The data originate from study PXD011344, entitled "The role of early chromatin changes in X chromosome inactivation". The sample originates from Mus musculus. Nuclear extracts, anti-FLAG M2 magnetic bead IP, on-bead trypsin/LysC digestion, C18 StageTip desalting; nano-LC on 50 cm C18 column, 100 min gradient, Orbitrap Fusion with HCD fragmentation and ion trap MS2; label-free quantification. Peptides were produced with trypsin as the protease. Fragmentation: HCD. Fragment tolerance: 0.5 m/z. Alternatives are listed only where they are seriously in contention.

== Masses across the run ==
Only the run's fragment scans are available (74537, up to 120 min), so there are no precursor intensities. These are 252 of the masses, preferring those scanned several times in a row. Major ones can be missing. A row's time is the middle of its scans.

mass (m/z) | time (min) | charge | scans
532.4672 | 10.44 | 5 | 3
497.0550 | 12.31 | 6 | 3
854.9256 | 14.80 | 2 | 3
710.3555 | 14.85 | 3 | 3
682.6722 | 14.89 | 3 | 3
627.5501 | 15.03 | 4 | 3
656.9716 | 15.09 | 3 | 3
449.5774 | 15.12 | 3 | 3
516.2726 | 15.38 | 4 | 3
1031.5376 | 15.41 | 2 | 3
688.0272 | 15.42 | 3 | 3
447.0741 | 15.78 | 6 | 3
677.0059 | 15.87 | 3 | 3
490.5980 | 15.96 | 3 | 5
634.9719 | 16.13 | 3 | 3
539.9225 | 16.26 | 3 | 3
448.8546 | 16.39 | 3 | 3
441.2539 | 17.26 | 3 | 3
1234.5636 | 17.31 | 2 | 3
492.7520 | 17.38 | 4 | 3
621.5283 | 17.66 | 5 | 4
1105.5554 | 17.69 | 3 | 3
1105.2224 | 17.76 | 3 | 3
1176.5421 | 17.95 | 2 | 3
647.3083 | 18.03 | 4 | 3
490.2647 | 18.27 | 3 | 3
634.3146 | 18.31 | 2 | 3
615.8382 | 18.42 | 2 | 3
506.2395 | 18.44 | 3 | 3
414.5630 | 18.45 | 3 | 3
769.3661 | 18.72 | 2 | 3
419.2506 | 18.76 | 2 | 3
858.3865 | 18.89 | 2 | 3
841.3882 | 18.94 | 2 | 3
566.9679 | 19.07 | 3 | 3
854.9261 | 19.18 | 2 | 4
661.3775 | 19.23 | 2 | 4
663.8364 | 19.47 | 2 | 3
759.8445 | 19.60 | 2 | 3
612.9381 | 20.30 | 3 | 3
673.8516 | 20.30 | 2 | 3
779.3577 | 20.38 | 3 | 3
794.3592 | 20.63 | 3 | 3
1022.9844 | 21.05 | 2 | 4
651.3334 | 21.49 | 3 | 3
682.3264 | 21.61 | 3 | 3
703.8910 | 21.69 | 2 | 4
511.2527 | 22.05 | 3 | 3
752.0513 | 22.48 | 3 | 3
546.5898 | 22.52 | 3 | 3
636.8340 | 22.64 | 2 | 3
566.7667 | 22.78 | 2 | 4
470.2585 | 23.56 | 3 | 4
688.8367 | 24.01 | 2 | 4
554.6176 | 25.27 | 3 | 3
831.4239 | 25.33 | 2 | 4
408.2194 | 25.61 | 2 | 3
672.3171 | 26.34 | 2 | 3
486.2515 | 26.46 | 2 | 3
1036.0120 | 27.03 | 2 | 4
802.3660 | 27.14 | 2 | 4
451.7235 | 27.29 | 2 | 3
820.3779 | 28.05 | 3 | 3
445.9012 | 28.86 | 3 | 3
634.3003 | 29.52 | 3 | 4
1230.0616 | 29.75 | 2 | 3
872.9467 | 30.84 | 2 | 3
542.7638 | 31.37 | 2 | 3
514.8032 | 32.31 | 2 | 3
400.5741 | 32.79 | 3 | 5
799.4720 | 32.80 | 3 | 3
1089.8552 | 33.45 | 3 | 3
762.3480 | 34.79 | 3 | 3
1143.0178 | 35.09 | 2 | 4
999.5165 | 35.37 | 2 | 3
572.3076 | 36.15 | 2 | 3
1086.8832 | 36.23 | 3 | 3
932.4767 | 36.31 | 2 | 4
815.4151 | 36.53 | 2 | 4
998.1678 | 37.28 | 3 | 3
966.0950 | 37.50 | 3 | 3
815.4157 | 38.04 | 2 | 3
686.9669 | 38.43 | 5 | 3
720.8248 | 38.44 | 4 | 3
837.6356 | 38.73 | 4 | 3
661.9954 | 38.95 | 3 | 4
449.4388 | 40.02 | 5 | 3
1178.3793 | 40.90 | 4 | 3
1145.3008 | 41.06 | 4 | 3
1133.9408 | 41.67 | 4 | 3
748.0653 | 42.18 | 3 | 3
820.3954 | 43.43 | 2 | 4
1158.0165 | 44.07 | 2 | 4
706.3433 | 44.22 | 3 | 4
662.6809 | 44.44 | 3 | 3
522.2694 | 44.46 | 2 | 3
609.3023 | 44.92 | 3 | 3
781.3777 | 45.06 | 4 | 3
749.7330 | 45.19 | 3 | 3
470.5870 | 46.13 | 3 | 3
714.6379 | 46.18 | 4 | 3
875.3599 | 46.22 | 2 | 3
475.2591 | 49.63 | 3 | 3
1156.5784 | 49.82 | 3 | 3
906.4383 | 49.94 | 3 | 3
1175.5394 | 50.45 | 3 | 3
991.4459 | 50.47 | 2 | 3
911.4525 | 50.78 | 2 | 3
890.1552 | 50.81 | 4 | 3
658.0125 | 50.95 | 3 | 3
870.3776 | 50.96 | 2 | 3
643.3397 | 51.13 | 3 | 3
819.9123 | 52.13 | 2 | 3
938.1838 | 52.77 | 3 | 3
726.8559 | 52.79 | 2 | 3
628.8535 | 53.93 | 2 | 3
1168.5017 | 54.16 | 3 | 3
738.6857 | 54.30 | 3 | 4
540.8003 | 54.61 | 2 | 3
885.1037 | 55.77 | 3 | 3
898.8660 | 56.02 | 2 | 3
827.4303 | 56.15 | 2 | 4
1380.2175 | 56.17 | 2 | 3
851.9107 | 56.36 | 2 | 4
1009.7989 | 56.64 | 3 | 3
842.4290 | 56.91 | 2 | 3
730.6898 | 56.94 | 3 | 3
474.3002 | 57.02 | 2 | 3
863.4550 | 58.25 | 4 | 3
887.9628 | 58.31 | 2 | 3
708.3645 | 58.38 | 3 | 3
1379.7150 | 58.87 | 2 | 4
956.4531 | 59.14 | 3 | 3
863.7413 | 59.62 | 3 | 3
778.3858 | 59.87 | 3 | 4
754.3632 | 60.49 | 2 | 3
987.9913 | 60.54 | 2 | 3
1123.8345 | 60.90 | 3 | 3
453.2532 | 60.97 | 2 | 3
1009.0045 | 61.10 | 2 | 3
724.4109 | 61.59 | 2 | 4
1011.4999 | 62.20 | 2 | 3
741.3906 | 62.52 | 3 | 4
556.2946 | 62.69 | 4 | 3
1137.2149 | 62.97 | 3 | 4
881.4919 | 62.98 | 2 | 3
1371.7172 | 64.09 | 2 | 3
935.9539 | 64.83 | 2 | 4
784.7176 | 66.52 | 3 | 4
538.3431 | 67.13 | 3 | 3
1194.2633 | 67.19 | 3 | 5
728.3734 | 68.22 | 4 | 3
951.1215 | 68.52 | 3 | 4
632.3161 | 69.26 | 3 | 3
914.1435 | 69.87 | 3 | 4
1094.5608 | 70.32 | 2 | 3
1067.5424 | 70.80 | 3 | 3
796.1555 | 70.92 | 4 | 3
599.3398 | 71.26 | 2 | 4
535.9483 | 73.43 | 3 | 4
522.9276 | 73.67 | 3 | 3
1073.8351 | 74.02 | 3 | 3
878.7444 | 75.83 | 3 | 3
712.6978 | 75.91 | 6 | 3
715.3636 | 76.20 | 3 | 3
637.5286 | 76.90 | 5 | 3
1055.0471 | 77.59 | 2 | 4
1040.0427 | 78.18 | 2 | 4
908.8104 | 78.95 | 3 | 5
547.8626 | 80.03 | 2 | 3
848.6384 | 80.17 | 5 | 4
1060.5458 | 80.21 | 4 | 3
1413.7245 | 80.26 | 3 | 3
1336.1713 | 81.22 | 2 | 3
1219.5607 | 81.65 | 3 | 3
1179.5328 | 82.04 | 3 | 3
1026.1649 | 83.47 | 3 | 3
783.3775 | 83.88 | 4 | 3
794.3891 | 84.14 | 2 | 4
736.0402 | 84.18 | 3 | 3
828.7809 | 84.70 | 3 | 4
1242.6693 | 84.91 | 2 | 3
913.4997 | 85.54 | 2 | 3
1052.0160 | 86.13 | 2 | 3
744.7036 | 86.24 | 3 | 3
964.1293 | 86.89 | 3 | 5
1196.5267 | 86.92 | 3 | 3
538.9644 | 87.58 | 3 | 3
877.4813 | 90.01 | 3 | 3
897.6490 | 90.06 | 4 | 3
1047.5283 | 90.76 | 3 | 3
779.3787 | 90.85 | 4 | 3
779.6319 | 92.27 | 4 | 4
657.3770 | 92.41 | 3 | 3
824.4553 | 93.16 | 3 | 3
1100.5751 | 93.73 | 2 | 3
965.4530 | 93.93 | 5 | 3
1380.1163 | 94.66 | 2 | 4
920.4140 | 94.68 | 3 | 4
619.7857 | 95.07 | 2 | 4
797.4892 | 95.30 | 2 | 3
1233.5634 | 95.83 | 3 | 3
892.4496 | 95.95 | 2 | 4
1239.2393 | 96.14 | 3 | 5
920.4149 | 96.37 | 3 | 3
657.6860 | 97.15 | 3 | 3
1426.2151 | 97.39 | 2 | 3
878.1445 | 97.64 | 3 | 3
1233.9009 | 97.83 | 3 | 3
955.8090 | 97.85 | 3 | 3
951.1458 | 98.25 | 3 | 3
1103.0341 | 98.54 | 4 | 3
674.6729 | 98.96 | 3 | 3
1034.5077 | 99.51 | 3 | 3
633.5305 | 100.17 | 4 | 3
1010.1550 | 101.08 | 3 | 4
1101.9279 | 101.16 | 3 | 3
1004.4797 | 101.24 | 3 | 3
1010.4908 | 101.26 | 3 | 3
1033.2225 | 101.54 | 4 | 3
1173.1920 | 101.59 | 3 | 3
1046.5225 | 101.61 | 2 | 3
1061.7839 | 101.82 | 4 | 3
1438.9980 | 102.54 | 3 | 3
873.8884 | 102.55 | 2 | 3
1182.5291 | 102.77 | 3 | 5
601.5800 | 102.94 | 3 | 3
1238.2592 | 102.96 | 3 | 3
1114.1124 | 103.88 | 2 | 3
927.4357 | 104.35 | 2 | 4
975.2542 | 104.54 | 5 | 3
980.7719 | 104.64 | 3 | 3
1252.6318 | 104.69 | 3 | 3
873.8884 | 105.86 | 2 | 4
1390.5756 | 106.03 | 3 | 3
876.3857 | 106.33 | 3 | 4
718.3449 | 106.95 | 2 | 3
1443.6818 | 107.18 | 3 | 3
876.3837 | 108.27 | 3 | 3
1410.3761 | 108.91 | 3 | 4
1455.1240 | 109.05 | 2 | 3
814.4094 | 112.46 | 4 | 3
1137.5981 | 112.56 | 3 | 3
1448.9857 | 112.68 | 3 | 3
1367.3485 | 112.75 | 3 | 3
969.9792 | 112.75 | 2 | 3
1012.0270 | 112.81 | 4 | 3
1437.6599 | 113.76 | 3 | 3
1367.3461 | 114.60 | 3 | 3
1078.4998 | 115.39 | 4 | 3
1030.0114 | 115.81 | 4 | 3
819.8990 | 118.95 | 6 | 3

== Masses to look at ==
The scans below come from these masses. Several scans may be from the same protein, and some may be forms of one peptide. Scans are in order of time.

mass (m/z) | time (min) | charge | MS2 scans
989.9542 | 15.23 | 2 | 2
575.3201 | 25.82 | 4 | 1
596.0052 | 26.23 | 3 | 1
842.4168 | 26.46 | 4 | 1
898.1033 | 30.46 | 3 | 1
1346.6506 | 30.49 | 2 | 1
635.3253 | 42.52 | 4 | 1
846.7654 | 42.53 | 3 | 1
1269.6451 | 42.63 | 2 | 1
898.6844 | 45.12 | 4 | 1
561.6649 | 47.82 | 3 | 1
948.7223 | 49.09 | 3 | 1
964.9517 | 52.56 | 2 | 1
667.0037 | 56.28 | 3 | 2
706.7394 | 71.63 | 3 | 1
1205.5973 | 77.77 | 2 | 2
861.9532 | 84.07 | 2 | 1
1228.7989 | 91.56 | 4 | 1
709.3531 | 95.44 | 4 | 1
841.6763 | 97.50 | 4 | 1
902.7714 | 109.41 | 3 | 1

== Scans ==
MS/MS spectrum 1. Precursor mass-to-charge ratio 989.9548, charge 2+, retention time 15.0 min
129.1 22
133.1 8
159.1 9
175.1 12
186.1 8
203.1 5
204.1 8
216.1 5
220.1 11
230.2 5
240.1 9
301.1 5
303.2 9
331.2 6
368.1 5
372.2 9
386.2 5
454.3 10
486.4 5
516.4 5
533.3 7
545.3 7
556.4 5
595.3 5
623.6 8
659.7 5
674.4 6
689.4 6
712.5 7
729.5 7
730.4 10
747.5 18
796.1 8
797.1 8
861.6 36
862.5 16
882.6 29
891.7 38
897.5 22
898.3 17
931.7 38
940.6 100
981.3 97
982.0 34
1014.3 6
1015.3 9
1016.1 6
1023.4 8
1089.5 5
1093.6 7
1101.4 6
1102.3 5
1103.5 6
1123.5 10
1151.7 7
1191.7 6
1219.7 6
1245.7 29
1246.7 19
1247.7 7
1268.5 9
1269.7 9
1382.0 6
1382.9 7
Suggested sequence: NAWNPSGEGTSPGETYRR (0.99)
Protein: HIRA-interacting protein 3 (Hirip3, Q8BLH7)
Annotation:
ion	m/z
p-H2O++	981.3
y16++	897.5
y14++	747.5
y1	175.1
y10	1123.5
b3	372.2
immonium W	159.1
b2	186.1
b11	1101.4
b10	1014.3
y2	331.2
b11 M+1	1102.3
y4	595.3

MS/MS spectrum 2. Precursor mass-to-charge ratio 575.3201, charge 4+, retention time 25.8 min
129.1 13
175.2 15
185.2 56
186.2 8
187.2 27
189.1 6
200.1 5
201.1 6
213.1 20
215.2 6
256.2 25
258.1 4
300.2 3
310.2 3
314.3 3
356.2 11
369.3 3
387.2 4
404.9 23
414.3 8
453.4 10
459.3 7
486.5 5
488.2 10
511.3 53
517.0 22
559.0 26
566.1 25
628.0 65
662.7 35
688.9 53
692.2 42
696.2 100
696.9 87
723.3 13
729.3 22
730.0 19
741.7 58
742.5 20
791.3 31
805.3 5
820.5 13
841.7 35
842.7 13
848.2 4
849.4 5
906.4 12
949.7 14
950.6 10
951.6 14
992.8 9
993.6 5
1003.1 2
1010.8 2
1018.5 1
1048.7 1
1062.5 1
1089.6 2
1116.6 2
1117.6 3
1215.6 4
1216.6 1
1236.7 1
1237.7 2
Suggested sequence: IVTSSETVVKPMTRPQAINAR (0.99)
Protein: Unconventional myosin-Va (Myo5c, E9Q1F5)
Annotation:
ion	m/z
y19+++	696.2
y11++	628.0
y13++	741.7
a2	185.2
y12++	692.2
y18+++	662.7
y15++	841.7
y14++	791.3
y20+++	729.3
b2	213.1
y1	175.2
y17++	949.7
y16++	906.4
b5	488.2
y18++	992.8
b4++	201.1
b3	314.3
y11-NH3	1237.7

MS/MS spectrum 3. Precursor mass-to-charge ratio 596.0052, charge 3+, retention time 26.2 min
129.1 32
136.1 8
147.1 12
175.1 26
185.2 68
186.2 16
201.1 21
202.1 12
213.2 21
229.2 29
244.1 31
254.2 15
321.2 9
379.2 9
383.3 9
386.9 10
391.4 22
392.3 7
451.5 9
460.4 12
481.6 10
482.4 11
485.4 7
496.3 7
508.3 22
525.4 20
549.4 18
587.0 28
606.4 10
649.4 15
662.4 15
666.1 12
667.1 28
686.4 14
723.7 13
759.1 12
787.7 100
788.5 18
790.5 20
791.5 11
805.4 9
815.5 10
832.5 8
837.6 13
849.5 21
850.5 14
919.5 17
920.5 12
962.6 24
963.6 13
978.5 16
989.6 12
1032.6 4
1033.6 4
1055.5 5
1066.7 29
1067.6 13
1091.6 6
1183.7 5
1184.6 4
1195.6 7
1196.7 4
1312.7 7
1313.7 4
Suggested sequence: LVGAIHEPHEAIKFPK (0.99)
Protein: Unconventional myosin-Va (Myo5c, E9Q1F5)
Annotation:
ion	m/z
y14++	787.7
a2	185.2
y1-H2O	129.1
y2	244.1
y9	1066.7
y11++	667.1
y3	391.4
b2	213.2
y6-NH3	686.4
y9 M+1	1067.6
y12++	723.7
y1	147.1
y13++	759.1
y7-NH3	815.5
y7	832.5
y3 M+1	392.3
y10	1195.6
y8++	485.4
y10 M+1	1196.7

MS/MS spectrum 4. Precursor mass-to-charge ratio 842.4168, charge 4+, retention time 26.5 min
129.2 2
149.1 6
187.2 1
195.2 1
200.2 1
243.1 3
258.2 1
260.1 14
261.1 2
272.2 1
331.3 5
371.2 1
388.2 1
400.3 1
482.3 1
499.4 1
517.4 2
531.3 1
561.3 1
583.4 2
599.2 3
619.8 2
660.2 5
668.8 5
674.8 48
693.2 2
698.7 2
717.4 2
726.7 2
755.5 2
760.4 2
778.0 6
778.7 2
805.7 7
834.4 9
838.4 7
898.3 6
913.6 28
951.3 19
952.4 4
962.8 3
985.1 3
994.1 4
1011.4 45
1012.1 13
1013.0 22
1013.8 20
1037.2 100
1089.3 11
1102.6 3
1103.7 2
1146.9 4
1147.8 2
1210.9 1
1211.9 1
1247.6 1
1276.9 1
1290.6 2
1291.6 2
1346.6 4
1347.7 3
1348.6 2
Suggested sequence: MQAGEIGEMKDGVPEGTQLQAHRNPTYRPR (0.99)
Protein: Y-box-binding protein 3 (Ybx3, Q9JKB3)
Annotation:
ion	m/z
y17+++	674.8
y17++	1011.4
y24+++	913.6
y27+++	1013.0
b2	260.1
y19++	1089.3
y15++	898.3
b15-H2O++	778.0
b3	331.3
y26+++	994.1
y20++	1146.9
b13	1346.6
b2-NH3	243.1
y16++	962.8
b13 M+1	1347.7
b5	517.4

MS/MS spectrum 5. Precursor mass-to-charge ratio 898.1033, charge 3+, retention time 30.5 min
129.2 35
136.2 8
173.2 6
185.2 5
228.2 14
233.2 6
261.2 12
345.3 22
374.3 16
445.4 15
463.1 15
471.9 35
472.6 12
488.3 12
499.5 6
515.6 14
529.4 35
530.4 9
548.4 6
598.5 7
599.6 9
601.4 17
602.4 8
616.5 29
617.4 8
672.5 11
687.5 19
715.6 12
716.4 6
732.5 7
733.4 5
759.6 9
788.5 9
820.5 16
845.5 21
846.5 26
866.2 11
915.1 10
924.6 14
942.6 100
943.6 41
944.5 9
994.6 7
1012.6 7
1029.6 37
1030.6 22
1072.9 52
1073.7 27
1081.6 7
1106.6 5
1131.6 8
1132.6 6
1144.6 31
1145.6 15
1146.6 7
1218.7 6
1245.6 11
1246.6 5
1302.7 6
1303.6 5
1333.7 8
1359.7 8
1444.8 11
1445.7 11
Suggested sequence: KVPYLASSPSTSDGGTDSPGTASPSPTK (0.99)
Protein: BTB/POZ domain-containing protein KCTD3 (Kctd3, Q8BFX3)
Annotation:
ion	m/z
y10	942.6
y11	1029.6
y5	529.4
y10++	471.9
y1-H2O	129.2
y12	1144.6
y6	616.5
b8	846.5
y3	345.3
y9	845.5
y7	687.5
b5	601.4
y12 M+1	1145.6
y11++	515.6
b2	228.2
b15-H2O++	715.6
b9++	472.6
b4	488.3
b6	672.5
y13	1245.6
y20-H2O++	915.1
b7	759.6
y5 M+1	530.4
y8	788.5
y15	1359.7
b13	1333.7
y6 M+1	617.4
b5 M+1	602.4
b11	1131.6
immonium Y	136.2
b21-H2O++	994.6
y6-H2O	598.5
y14	1302.7
y3++	173.2
b12	1218.7
b11 M+1	1132.6
y13 M+1	1246.6
y14 M+1	1303.6

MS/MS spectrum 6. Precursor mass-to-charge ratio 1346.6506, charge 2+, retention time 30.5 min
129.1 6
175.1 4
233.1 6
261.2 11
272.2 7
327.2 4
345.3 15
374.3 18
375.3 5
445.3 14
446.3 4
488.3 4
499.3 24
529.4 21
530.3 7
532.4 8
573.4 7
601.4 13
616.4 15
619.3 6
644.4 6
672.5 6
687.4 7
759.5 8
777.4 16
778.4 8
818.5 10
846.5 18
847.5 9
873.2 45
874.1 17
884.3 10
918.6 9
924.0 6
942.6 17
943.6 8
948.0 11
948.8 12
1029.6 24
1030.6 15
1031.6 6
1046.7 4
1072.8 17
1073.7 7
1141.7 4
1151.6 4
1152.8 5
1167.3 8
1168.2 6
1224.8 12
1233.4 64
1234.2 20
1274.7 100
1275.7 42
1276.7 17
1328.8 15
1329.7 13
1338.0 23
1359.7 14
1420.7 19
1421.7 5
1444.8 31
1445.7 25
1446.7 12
The same neutral mass as scan 5, in a different charge state and at about the same time. Shared peaks include that scan's b8, y3, y5, y6, y7, y10, y11 and y15.
Suggested sequence: KVPYLASSPSTSDGGTDSPGTASPSPTK (0.99)
Protein: BTB/POZ domain-containing protein KCTD3 (Kctd3, Q8BFX3)
Annotation:
ion	m/z
y26++	1233.4
y11	1029.6
p-H2O++	1338.0
y5	529.4
b8	846.5
y10	942.6
y6	616.4
b10	1030.6
y3	345.3
y15	1359.7
b5	601.4
a8	818.5
b8 M+1	847.5
b9	943.6
b7	759.5
y5 M+1	530.3
a5	573.4
y7	687.4
b6	672.5
b10 M+1	1031.6
y20++	924.0
a6	644.4
y1-H2O	129.1
b4	488.3
y3-H2O	327.2
y23++	1046.7

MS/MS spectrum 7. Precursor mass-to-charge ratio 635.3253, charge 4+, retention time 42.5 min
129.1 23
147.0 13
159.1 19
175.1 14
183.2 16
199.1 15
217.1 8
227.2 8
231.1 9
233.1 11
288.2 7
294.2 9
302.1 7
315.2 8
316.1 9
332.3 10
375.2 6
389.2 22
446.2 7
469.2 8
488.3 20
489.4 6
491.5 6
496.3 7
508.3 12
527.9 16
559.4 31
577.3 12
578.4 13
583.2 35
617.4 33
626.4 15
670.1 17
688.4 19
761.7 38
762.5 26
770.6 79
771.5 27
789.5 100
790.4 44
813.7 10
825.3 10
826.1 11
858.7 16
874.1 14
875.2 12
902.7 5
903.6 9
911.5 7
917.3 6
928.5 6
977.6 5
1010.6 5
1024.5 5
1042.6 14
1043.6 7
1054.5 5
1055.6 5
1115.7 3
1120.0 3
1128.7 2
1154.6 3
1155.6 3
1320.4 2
Suggested sequence: SSSNAHVEDKVLASNPITEAVGNAK (0.99)
Protein: Unconventional myosin-Va (Myo5c, E9Q1F5)
Annotation:
ion	m/z
y8	789.5
b15++	770.6
y8 M+1	790.4
b15-H2O++	761.7
y6	559.4
y1-H2O	129.1
y4	389.2
y5	488.3
y7	688.4
b13++	670.1
b2	175.1
y1 or a2	147.0
y3	332.3
y3-NH3	315.2
y5 M+1	489.4
y18++	928.5
y9	902.7
b11	1154.6

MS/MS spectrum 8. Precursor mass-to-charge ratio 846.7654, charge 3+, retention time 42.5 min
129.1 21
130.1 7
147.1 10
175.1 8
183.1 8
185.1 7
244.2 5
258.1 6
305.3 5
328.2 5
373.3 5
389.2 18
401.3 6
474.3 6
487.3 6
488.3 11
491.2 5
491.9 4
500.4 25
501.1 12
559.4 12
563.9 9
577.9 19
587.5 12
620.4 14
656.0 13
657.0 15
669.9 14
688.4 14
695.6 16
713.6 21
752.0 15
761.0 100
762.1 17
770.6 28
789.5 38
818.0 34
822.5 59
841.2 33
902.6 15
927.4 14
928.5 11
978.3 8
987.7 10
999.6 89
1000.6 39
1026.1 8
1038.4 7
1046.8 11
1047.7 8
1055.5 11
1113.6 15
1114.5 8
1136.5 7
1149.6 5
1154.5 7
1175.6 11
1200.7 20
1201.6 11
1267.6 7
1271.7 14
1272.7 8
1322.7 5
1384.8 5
The same neutral mass as scan 7, in a different charge state and at about the same time. The peaks in common include scan 7's b13++, b15++, y4, y5, y6, y7, y8 and y9.
Suggested sequence: SSSNAHVEDKVLASNPITEAVGNAK (0.99)
Protein: Unconventional myosin-Va (Myo5c, E9Q1F5)
Annotation:
ion	m/z
y10	999.6
y10 M+1	1000.6
y8	789.5
y24+++	818.0
b15++	770.6
y10++	500.4
y1-H2O	129.1
b14++	713.6
y12	1200.7
b11++	577.9
y4	389.2
y9	902.6
y11	1113.6
y7	688.4
b9	927.4
b13++	669.9
y13	1271.7
y6	559.4
y12 M+1	1201.6
b10	1055.5
y20++	1046.8
y5	488.3
y1	147.1
b2	175.1
y19++	978.3
y13 M+1	1272.7
b20++	1026.1
y11 M+1	1114.5
b11-H2O	1136.5
b12	1267.6
b11	1154.5
b10-NH3	1038.4
y14	1384.8
b3-H2O	244.2

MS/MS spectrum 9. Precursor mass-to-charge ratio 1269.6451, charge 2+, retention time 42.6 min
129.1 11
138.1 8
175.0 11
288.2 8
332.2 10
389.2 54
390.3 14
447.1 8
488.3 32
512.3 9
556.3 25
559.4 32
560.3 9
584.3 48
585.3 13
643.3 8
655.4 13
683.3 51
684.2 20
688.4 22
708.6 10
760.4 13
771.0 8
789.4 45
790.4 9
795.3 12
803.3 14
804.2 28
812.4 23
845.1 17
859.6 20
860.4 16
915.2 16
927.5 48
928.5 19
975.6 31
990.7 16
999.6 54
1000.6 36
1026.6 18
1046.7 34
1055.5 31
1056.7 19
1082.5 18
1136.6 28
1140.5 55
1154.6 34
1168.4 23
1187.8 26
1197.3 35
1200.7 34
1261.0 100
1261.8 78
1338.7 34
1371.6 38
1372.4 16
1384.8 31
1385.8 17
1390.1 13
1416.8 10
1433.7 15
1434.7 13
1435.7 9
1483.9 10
The same neutral mass as scan 8, at another charge and at about the same time. Shared peaks include that scan's y5, y6, y7, y8, y10, y12, y14 and y20++.
Suggested sequence: SSSNAHVEDKVLASNPITEAVGNAK (0.99)
Protein: Unconventional myosin-Va (Myo5c, E9Q1F5)
Annotation:
ion	m/z
p-H2O++	1261.0
y4	389.2
y10	999.6
b7	683.3
b6	584.3
b9	927.5
y8	789.4
y10 M+1	1000.6
y20++	1046.7
y12	1200.7
b11	1154.6
b13	1338.7
y5	488.3
y6	559.4
y14	1384.8
b10	1055.5
b11-H2O	1136.6
a6	556.3
b8	812.4
y7	688.4
b7 M+1	684.2
b9 M+1	928.5
b10 M+1	1056.7
y14 M+1	1385.8
b19++	990.7
y4 M+1	390.3
a7	655.4
b6 M+1	585.3
b8-NH3	795.3
b2	175.0
y1-H2O	129.1
y3	332.2
y15	1483.9
y8 M+1	790.4
y6 M+1	560.3
b5	447.1

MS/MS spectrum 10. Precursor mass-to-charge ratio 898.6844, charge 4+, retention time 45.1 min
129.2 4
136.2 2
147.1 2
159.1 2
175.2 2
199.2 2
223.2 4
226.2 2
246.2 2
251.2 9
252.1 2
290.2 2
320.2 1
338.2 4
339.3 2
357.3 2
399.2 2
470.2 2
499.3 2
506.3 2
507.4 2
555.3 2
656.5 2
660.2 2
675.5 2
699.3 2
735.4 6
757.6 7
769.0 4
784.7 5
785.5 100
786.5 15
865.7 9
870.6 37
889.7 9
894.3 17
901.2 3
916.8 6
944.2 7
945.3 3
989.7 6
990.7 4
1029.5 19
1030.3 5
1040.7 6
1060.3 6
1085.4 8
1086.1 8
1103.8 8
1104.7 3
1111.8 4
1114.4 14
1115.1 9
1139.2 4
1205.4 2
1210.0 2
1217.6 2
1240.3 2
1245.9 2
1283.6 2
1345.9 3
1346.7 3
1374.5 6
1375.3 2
Suggested sequence: HLSPAPQLGPSSDSHTSYYSESVVRESYIGSPR with an M+1 precursor (0.90)
Protein: SUN domain-containing protein 2 (Sun2, Q8BJS4)
Annotation:
ion	m/z
y28+++	1029.5
p-H2O++++	894.3
y31+++	1114.4
b2	251.2
y18++	1040.7
b3	338.2
y20+++	769.0
a2	223.2
y24++	1345.9
y1	175.2
b5	506.3
immonium Y	136.2

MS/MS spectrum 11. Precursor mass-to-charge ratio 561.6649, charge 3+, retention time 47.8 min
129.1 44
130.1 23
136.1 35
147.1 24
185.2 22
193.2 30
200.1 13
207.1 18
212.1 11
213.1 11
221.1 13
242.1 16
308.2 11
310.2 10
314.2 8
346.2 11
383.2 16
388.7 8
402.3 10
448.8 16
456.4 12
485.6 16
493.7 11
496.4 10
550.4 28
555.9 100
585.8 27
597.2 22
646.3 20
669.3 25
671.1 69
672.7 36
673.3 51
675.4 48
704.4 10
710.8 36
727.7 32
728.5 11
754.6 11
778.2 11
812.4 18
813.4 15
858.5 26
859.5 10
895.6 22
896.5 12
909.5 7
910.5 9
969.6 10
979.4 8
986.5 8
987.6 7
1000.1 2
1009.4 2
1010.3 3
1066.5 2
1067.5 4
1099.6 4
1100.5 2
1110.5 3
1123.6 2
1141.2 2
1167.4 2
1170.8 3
Suggested sequence: QTIGLALQGKDVLGAAK (0.99)
Protein: Probable ATP-dependent RNA helicase DDX10 (Ddx10, Q80Y44)
Annotation:
ion	m/z
p-H2O+++	555.9
y14++	671.1
y7	673.3
y1-H2O	129.1
y15++	727.7
y11++	550.4
y12++	585.8
y9	858.5
y1	147.1
b4-NH3	383.2
y2-H2O	200.1
y10++	493.7
b2-NH3	213.1
y4	346.2
b2-H2O	212.1
y16++	778.2
y9 M+1	859.5
y10-NH3	969.6
y10	986.5
y11	1099.6
y12	1170.8
y11 M+1	1100.5

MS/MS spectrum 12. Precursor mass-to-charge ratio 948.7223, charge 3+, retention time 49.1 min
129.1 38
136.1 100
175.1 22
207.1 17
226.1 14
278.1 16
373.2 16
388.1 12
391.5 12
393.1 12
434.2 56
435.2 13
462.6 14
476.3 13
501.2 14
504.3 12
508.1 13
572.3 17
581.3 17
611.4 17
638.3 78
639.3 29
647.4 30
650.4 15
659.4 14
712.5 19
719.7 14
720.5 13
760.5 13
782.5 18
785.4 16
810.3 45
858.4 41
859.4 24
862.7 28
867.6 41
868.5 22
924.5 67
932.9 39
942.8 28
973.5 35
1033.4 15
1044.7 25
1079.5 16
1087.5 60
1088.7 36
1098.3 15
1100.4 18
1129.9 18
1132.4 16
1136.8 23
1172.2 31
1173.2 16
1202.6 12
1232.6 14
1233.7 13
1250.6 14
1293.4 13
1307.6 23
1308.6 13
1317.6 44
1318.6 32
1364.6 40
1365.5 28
Suggested sequence: none found

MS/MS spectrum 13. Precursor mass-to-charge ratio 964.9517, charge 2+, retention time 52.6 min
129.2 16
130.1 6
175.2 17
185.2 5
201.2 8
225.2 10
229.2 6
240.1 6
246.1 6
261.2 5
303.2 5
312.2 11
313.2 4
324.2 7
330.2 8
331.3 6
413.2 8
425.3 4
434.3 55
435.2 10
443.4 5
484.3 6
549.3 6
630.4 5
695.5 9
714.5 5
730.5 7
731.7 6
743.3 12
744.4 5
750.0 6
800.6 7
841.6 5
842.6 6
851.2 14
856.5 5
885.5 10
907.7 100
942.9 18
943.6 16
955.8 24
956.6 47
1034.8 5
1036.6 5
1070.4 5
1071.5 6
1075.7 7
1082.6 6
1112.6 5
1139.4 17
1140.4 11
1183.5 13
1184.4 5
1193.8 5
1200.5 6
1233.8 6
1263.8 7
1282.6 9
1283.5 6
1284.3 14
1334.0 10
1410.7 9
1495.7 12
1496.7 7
Suggested sequence: DLTTAGAVTQCYRDMGAR (0.99)
Protein: Large ribosomal subunit protein eL20 (Rpl18a, P62717)
Annotation:
ion	m/z
y17++	907.7
y4	434.3
p-H2O++	955.8
y1	175.2
y16++	851.2
y10-NH3	1183.5
b14	1495.7
b3-H2O	312.2
y4 M+1	435.2
y13-NH3	1410.7
y11-NH3	1282.6
b4-H2O	413.2
a2	201.2
b3	330.2
y15++	800.6
b14 M+1	1496.7
y14++	750.0
y11-NH3 M+1	1283.5
y10	1200.5
b5-H2O	484.3
y9-NH3	1082.6
y2	246.1
y5	549.3
y10-NH3 M+1	1184.4
y13++	714.5
b7	630.4
y3	303.2

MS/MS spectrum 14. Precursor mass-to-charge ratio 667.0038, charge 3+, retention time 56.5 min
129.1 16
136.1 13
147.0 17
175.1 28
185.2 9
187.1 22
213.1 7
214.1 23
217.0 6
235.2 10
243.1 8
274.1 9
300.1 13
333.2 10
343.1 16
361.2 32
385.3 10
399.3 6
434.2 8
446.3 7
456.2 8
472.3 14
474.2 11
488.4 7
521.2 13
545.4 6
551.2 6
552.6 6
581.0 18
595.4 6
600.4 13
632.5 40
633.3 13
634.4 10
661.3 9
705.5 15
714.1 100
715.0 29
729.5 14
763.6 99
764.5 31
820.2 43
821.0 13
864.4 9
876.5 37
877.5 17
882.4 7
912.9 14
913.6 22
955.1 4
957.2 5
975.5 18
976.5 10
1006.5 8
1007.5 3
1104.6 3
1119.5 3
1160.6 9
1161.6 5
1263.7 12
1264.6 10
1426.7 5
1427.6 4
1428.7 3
Suggested sequence: SSGEIVYCGQVFEKSPLR (0.99)
Protein: Large ribosomal subunit protein eL20 (Rpl18a, P62717)
Annotation:
ion	m/z
y12++	714.1
y13++	763.6
y14++	820.2
y11++	632.5
y7	876.5
b4	361.2
y1 or b2	175.1
b3-H2O	214.1
y10++	581.0
y8	975.5
a2	147.0
y7 M+1	877.5
b4-H2O	343.1
y6	729.5
y4	472.3
b17++ or y16++	912.9
immonium Y	136.1
y5	600.4
y11	1263.7
b5	474.2
a4	333.2
y3	385.3
y8 M+1	976.5
y11 M+1	1264.6
y10	1160.6
p-H2O+++	661.3
b10-H2O	1006.5
b5-H2O	456.2
y8++	488.4
a5	446.3
y9++	552.6
a6	545.4
y12	1426.7
y10 M+1	1161.6
y12 M+1	1427.6

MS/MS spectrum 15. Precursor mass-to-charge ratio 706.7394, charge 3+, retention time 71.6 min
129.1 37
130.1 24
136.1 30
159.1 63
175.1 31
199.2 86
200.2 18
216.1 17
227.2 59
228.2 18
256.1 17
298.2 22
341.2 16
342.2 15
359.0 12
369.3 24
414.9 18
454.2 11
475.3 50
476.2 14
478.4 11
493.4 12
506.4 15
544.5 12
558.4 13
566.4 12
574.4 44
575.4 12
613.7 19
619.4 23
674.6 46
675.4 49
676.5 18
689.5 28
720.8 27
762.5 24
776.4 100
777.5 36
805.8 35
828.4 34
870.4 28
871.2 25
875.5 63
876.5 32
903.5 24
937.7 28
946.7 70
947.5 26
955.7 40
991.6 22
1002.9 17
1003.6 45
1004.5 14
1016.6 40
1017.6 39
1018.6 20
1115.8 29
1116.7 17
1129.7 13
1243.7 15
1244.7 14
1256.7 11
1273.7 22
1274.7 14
Suggested sequence: ILAAILHLGNVQVTTVGNER (0.99)
Protein: Unconventional myosin-Va (Myo5c, E9Q1F5)
Annotation:
ion	m/z
y7	776.4
a2	199.2
y18++	946.7
y8	875.5
b2	227.2
y4	475.3
y6	675.4
y9	1003.6
y5	574.4
b10	1016.6
y7 M+1	777.5
y8 M+1	876.5
y1	175.1
b11	1115.8
y18-H2O++	937.7
y14++	762.5
b4	369.3
b3	298.2
y12	1273.7
y6 M+1	676.5
b11 M+1	1116.7
b12	1243.7
y4 M+1	476.2
y12 M+1	1274.7
b12 M+1	1244.7
y9 M+1	1004.5
b11++	558.4
y5 M+1	575.4

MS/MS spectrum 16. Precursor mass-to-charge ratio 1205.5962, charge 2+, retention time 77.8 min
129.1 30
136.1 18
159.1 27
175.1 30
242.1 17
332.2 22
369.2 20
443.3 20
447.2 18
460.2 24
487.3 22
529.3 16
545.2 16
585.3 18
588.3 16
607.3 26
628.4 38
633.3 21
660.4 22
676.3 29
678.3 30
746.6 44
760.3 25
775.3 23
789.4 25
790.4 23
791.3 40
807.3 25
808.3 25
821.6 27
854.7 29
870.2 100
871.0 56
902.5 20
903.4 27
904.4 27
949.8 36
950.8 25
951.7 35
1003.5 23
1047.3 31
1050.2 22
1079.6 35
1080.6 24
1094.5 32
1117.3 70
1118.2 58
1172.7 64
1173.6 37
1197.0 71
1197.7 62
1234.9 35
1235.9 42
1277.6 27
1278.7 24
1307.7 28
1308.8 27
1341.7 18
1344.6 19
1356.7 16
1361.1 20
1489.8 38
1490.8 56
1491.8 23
Suggested sequence: LTSENMMIPDFKQQISELER with an M+1 precursor (0.85); none of these (0.15)
Protein: Unconventional myosin-Va (Myo5c, E9Q1F5)
Annotation:
ion	m/z
p-NH3++	1197.0
y6	746.6
y12	1489.8
y1	175.1
b6	676.3
y10	1277.6
b8-NH3	903.4
b7	807.3
b7-H2O	789.4
y10 M+1	1278.7
y5	633.3
b8-H2O	902.5
b5	545.2
y4-NH3	529.3

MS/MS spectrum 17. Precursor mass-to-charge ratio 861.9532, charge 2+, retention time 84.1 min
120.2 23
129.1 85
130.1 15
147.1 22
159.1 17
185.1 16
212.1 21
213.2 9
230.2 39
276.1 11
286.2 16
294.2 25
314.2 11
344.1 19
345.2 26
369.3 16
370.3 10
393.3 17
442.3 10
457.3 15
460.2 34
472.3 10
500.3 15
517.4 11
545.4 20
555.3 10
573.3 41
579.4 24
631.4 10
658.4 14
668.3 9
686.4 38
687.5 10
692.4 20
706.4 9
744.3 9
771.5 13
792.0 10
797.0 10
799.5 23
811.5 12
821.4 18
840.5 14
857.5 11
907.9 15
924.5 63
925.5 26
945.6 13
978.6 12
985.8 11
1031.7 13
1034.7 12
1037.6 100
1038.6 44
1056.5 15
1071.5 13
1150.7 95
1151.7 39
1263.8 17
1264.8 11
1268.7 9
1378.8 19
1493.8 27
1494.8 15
Suggested sequence: TKDDIIICEIGEVFK (0.99)
Protein: Sorting and assembly machinery component 50 homolog (Samm50, Q8BGH2)
Annotation:
ion	m/z
y9	1037.6
y10	1150.7
y1-H2O	129.1
y8	924.5
y9 M+1	1038.6
b5	573.3
b2	230.2
y10 M+1	1151.7
b6	686.4
b4	460.2
y13	1493.8
b3	345.2
y8 M+1	925.5
y2	294.2
y5	579.4
b7	799.5
immonium F	120.2
y1	147.1
b2-H2O	212.1
a5	545.4
y6	692.4
y12	1378.8
y7	821.4
y11	1263.8
y3	393.3
y13 M+1	1494.8
a6	658.4
a7	771.5
b9	1031.7
y14++	811.5
y11 M+1	1264.8
y2-H2O	276.1
b6 M+1	687.5
b4-H2O	442.3
b5-H2O	555.3
b6-H2O	668.3

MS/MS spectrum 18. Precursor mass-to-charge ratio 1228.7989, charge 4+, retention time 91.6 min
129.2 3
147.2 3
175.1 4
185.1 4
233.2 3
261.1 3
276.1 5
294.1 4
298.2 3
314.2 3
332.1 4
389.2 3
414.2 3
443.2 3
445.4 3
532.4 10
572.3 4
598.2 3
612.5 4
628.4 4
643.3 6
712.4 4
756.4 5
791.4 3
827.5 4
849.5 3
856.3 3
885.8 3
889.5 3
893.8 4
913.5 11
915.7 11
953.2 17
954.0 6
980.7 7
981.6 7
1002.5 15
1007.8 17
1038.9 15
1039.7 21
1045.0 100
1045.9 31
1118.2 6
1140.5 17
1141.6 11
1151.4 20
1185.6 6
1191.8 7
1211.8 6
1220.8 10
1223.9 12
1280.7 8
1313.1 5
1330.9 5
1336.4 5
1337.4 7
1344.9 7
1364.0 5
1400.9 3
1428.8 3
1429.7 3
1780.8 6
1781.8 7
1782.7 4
Suggested sequence: no confident match

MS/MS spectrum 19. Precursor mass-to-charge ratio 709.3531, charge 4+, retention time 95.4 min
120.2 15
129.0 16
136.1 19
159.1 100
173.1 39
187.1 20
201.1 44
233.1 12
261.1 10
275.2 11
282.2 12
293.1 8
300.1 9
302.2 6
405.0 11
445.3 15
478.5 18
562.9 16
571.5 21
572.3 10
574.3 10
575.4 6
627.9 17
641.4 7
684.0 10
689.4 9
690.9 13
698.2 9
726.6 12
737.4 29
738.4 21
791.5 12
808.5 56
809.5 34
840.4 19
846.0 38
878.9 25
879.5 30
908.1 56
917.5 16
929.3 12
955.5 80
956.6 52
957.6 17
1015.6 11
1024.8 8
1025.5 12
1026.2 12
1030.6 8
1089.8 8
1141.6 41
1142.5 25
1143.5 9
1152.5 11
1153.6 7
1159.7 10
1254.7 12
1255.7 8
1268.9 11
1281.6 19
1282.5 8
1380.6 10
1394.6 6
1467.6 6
Suggested sequence: LSVEDLEHLNEDGELWFAYEGLKK (0.99)
Protein: Unconventional myosin-Va (Myo5c, E9Q1F5)
Annotation:
ion	m/z
immonium W	159.1
y8	955.5
y23+++	908.1
y7	808.5
b2	201.1
y9	1141.6
a2	173.1
y21+++	846.0
y7 M+1	809.5
y6	737.4
y22+++	878.9
y9 M+1	1142.5
y9++	571.5
immonium Y	136.1
y8++	478.5
y10++	627.9
y4	445.3
immonium F	120.2
b13++	726.6
y17++	1025.5
y10	1254.7
b3-H2O	282.2
y2	275.2
y7++	405.0
y5	574.3
b3	300.1
b12++	698.2
y10 M+1	1255.7
y18++	1089.8
b12	1394.6

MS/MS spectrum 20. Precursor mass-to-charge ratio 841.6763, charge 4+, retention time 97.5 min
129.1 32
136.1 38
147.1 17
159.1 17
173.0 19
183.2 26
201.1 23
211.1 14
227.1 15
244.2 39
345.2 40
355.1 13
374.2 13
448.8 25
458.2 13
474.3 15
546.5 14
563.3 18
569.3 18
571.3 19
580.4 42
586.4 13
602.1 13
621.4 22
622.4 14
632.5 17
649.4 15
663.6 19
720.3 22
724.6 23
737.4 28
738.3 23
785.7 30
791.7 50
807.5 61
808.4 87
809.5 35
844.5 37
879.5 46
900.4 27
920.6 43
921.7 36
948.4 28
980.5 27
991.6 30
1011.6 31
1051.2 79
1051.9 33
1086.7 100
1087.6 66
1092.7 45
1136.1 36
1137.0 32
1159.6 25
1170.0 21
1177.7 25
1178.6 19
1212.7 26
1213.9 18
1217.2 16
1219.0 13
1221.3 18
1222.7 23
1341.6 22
Suggested sequence: MKDNDLLVTELYHDPSNDAVTALSVYLTPK with an M+1 precursor (0.95)
Protein: BTB/POZ domain-containing protein KCTD3 (Kctd3, Q8BFX3)
Annotation:
ion	m/z
b19++	1086.7
b18++	1051.2
y7	807.5
b21+++	791.7
y10	1092.7
y8	920.6
b10++	580.4
y3	345.2
y2	244.2
immonium Y	136.1
b14++	844.5
b20++	1136.1
y1-H2O	129.1
y9	991.6
b10	1159.6
b21-H2O++	1177.7
y5	621.4
y6	720.3
y1	147.1
y2-NH3	227.1
y4	458.2

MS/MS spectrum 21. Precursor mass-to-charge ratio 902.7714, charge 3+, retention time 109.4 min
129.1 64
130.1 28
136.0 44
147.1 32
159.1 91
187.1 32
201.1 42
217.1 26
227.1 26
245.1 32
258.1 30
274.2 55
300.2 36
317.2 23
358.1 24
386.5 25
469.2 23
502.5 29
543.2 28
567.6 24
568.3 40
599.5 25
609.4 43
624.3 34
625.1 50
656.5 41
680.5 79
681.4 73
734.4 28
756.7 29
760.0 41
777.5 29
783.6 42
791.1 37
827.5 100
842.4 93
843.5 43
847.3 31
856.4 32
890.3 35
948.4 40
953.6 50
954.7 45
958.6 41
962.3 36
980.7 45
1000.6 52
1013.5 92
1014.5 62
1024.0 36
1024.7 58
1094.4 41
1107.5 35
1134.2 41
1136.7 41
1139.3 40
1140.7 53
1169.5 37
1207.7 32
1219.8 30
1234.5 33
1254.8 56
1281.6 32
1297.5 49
Compared with scan 19, this peptide measures about 128.09 Da lighter. Shared peaks include that scan's b2 and b3. Shifted by that mass: that scan's y2 to 147.1 (y1 here), y4 to 317.2 (y3 here), y6 to 609.4 (y5 here), y7 to 680.5 (y6 here), y8 to 827.5 (y7 here).
Suggested sequence: LSVEDLEHLNEDGELWFAYEGLK (0.99)
Protein: Unconventional myosin-Va (Myo5c, E9Q1F5)
Annotation:
ion	m/z
y7	827.5
y8	1013.5
immonium W	159.1
y6	680.5
y1-H2O	129.1
y8 M+1	1014.5
y22++	1297.5
immonium Y	136.0
y5	609.4
b2	201.1
b14++	791.1
b3	300.2
y1	147.1
b15++	847.3
y3	317.2

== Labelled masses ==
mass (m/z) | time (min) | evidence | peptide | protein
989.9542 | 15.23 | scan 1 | NAWNPSGEGTSPGETYRR | Hirip3
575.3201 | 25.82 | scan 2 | IVTSSETVVKPMTRPQAINAR | Myo5c
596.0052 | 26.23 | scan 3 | LVGAIHEPHEAIKFPK | Myo5c
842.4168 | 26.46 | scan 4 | MQAGEIGEMKDGVPEGTQLQAHRNPTYRPR | Ybx3
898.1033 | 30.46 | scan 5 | KVPYLASSPSTSDGGTDSPGTASPSPTK | Kctd3
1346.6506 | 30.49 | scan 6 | KVPYLASSPSTSDGGTDSPGTASPSPTK | Kctd3
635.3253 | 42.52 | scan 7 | SSSNAHVEDKVLASNPITEAVGNAK | Myo5c
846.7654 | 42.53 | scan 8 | SSSNAHVEDKVLASNPITEAVGNAK | Myo5c
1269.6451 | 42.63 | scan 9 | SSSNAHVEDKVLASNPITEAVGNAK | Myo5c
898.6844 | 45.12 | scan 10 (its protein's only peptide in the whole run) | HLSPAPQLGPSSDSHTSYYSESVVRESYIGSPR with an M+1 precursor | Sun2 (rests on one peptide)
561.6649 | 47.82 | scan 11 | QTIGLALQGKDVLGAAK | Ddx10
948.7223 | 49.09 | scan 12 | not assigned | -
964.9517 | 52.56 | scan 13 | DLTTAGAVTQCYRDMGAR | Rpl18a
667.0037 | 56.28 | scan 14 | SSGEIVYCGQVFEKSPLR | Rpl18a
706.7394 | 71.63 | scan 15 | ILAAILHLGNVQVTTVGNER | Myo5c
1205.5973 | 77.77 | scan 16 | LTSENMMIPDFKQQISELER with an M+1 precursor | Myo5c
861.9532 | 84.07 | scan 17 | TKDDIIICEIGEVFK | Samm50
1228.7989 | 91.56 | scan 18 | not assigned | -
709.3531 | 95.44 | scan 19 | LSVEDLEHLNEDGELWFAYEGLKK | Myo5c
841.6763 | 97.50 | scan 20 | MKDNDLLVTELYHDPSNDAVTALSVYLTPK with an M+1 precursor | Kctd3
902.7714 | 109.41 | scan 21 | LSVEDLEHLNEDGELWFAYEGLK | Myo5c

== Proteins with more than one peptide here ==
- Scans 2, 3, 7, 8, 9, 15, 16, 19 and 21: 7 peptides of Unconventional myosin-Va (Myo5c, E9Q1F5). These scans cover residues 184-208, 326-345, 378-398, 1123-1146, 1204-1223 and 1278-1293 of its 1742 residues.
- Scans 5, 6 and 20: 2 peptides of BTB/POZ domain-containing protein KCTD3 (Kctd3, Q8BFX3). These scans cover residues 350-379 and 769-796 of its 815 residues.
- Scans 13 and 14: 2 peptides of Large ribosomal subunit protein eL20 (Rpl18a, P62717). These scans cover residues 57-74 and 99-116 of its 176 residues.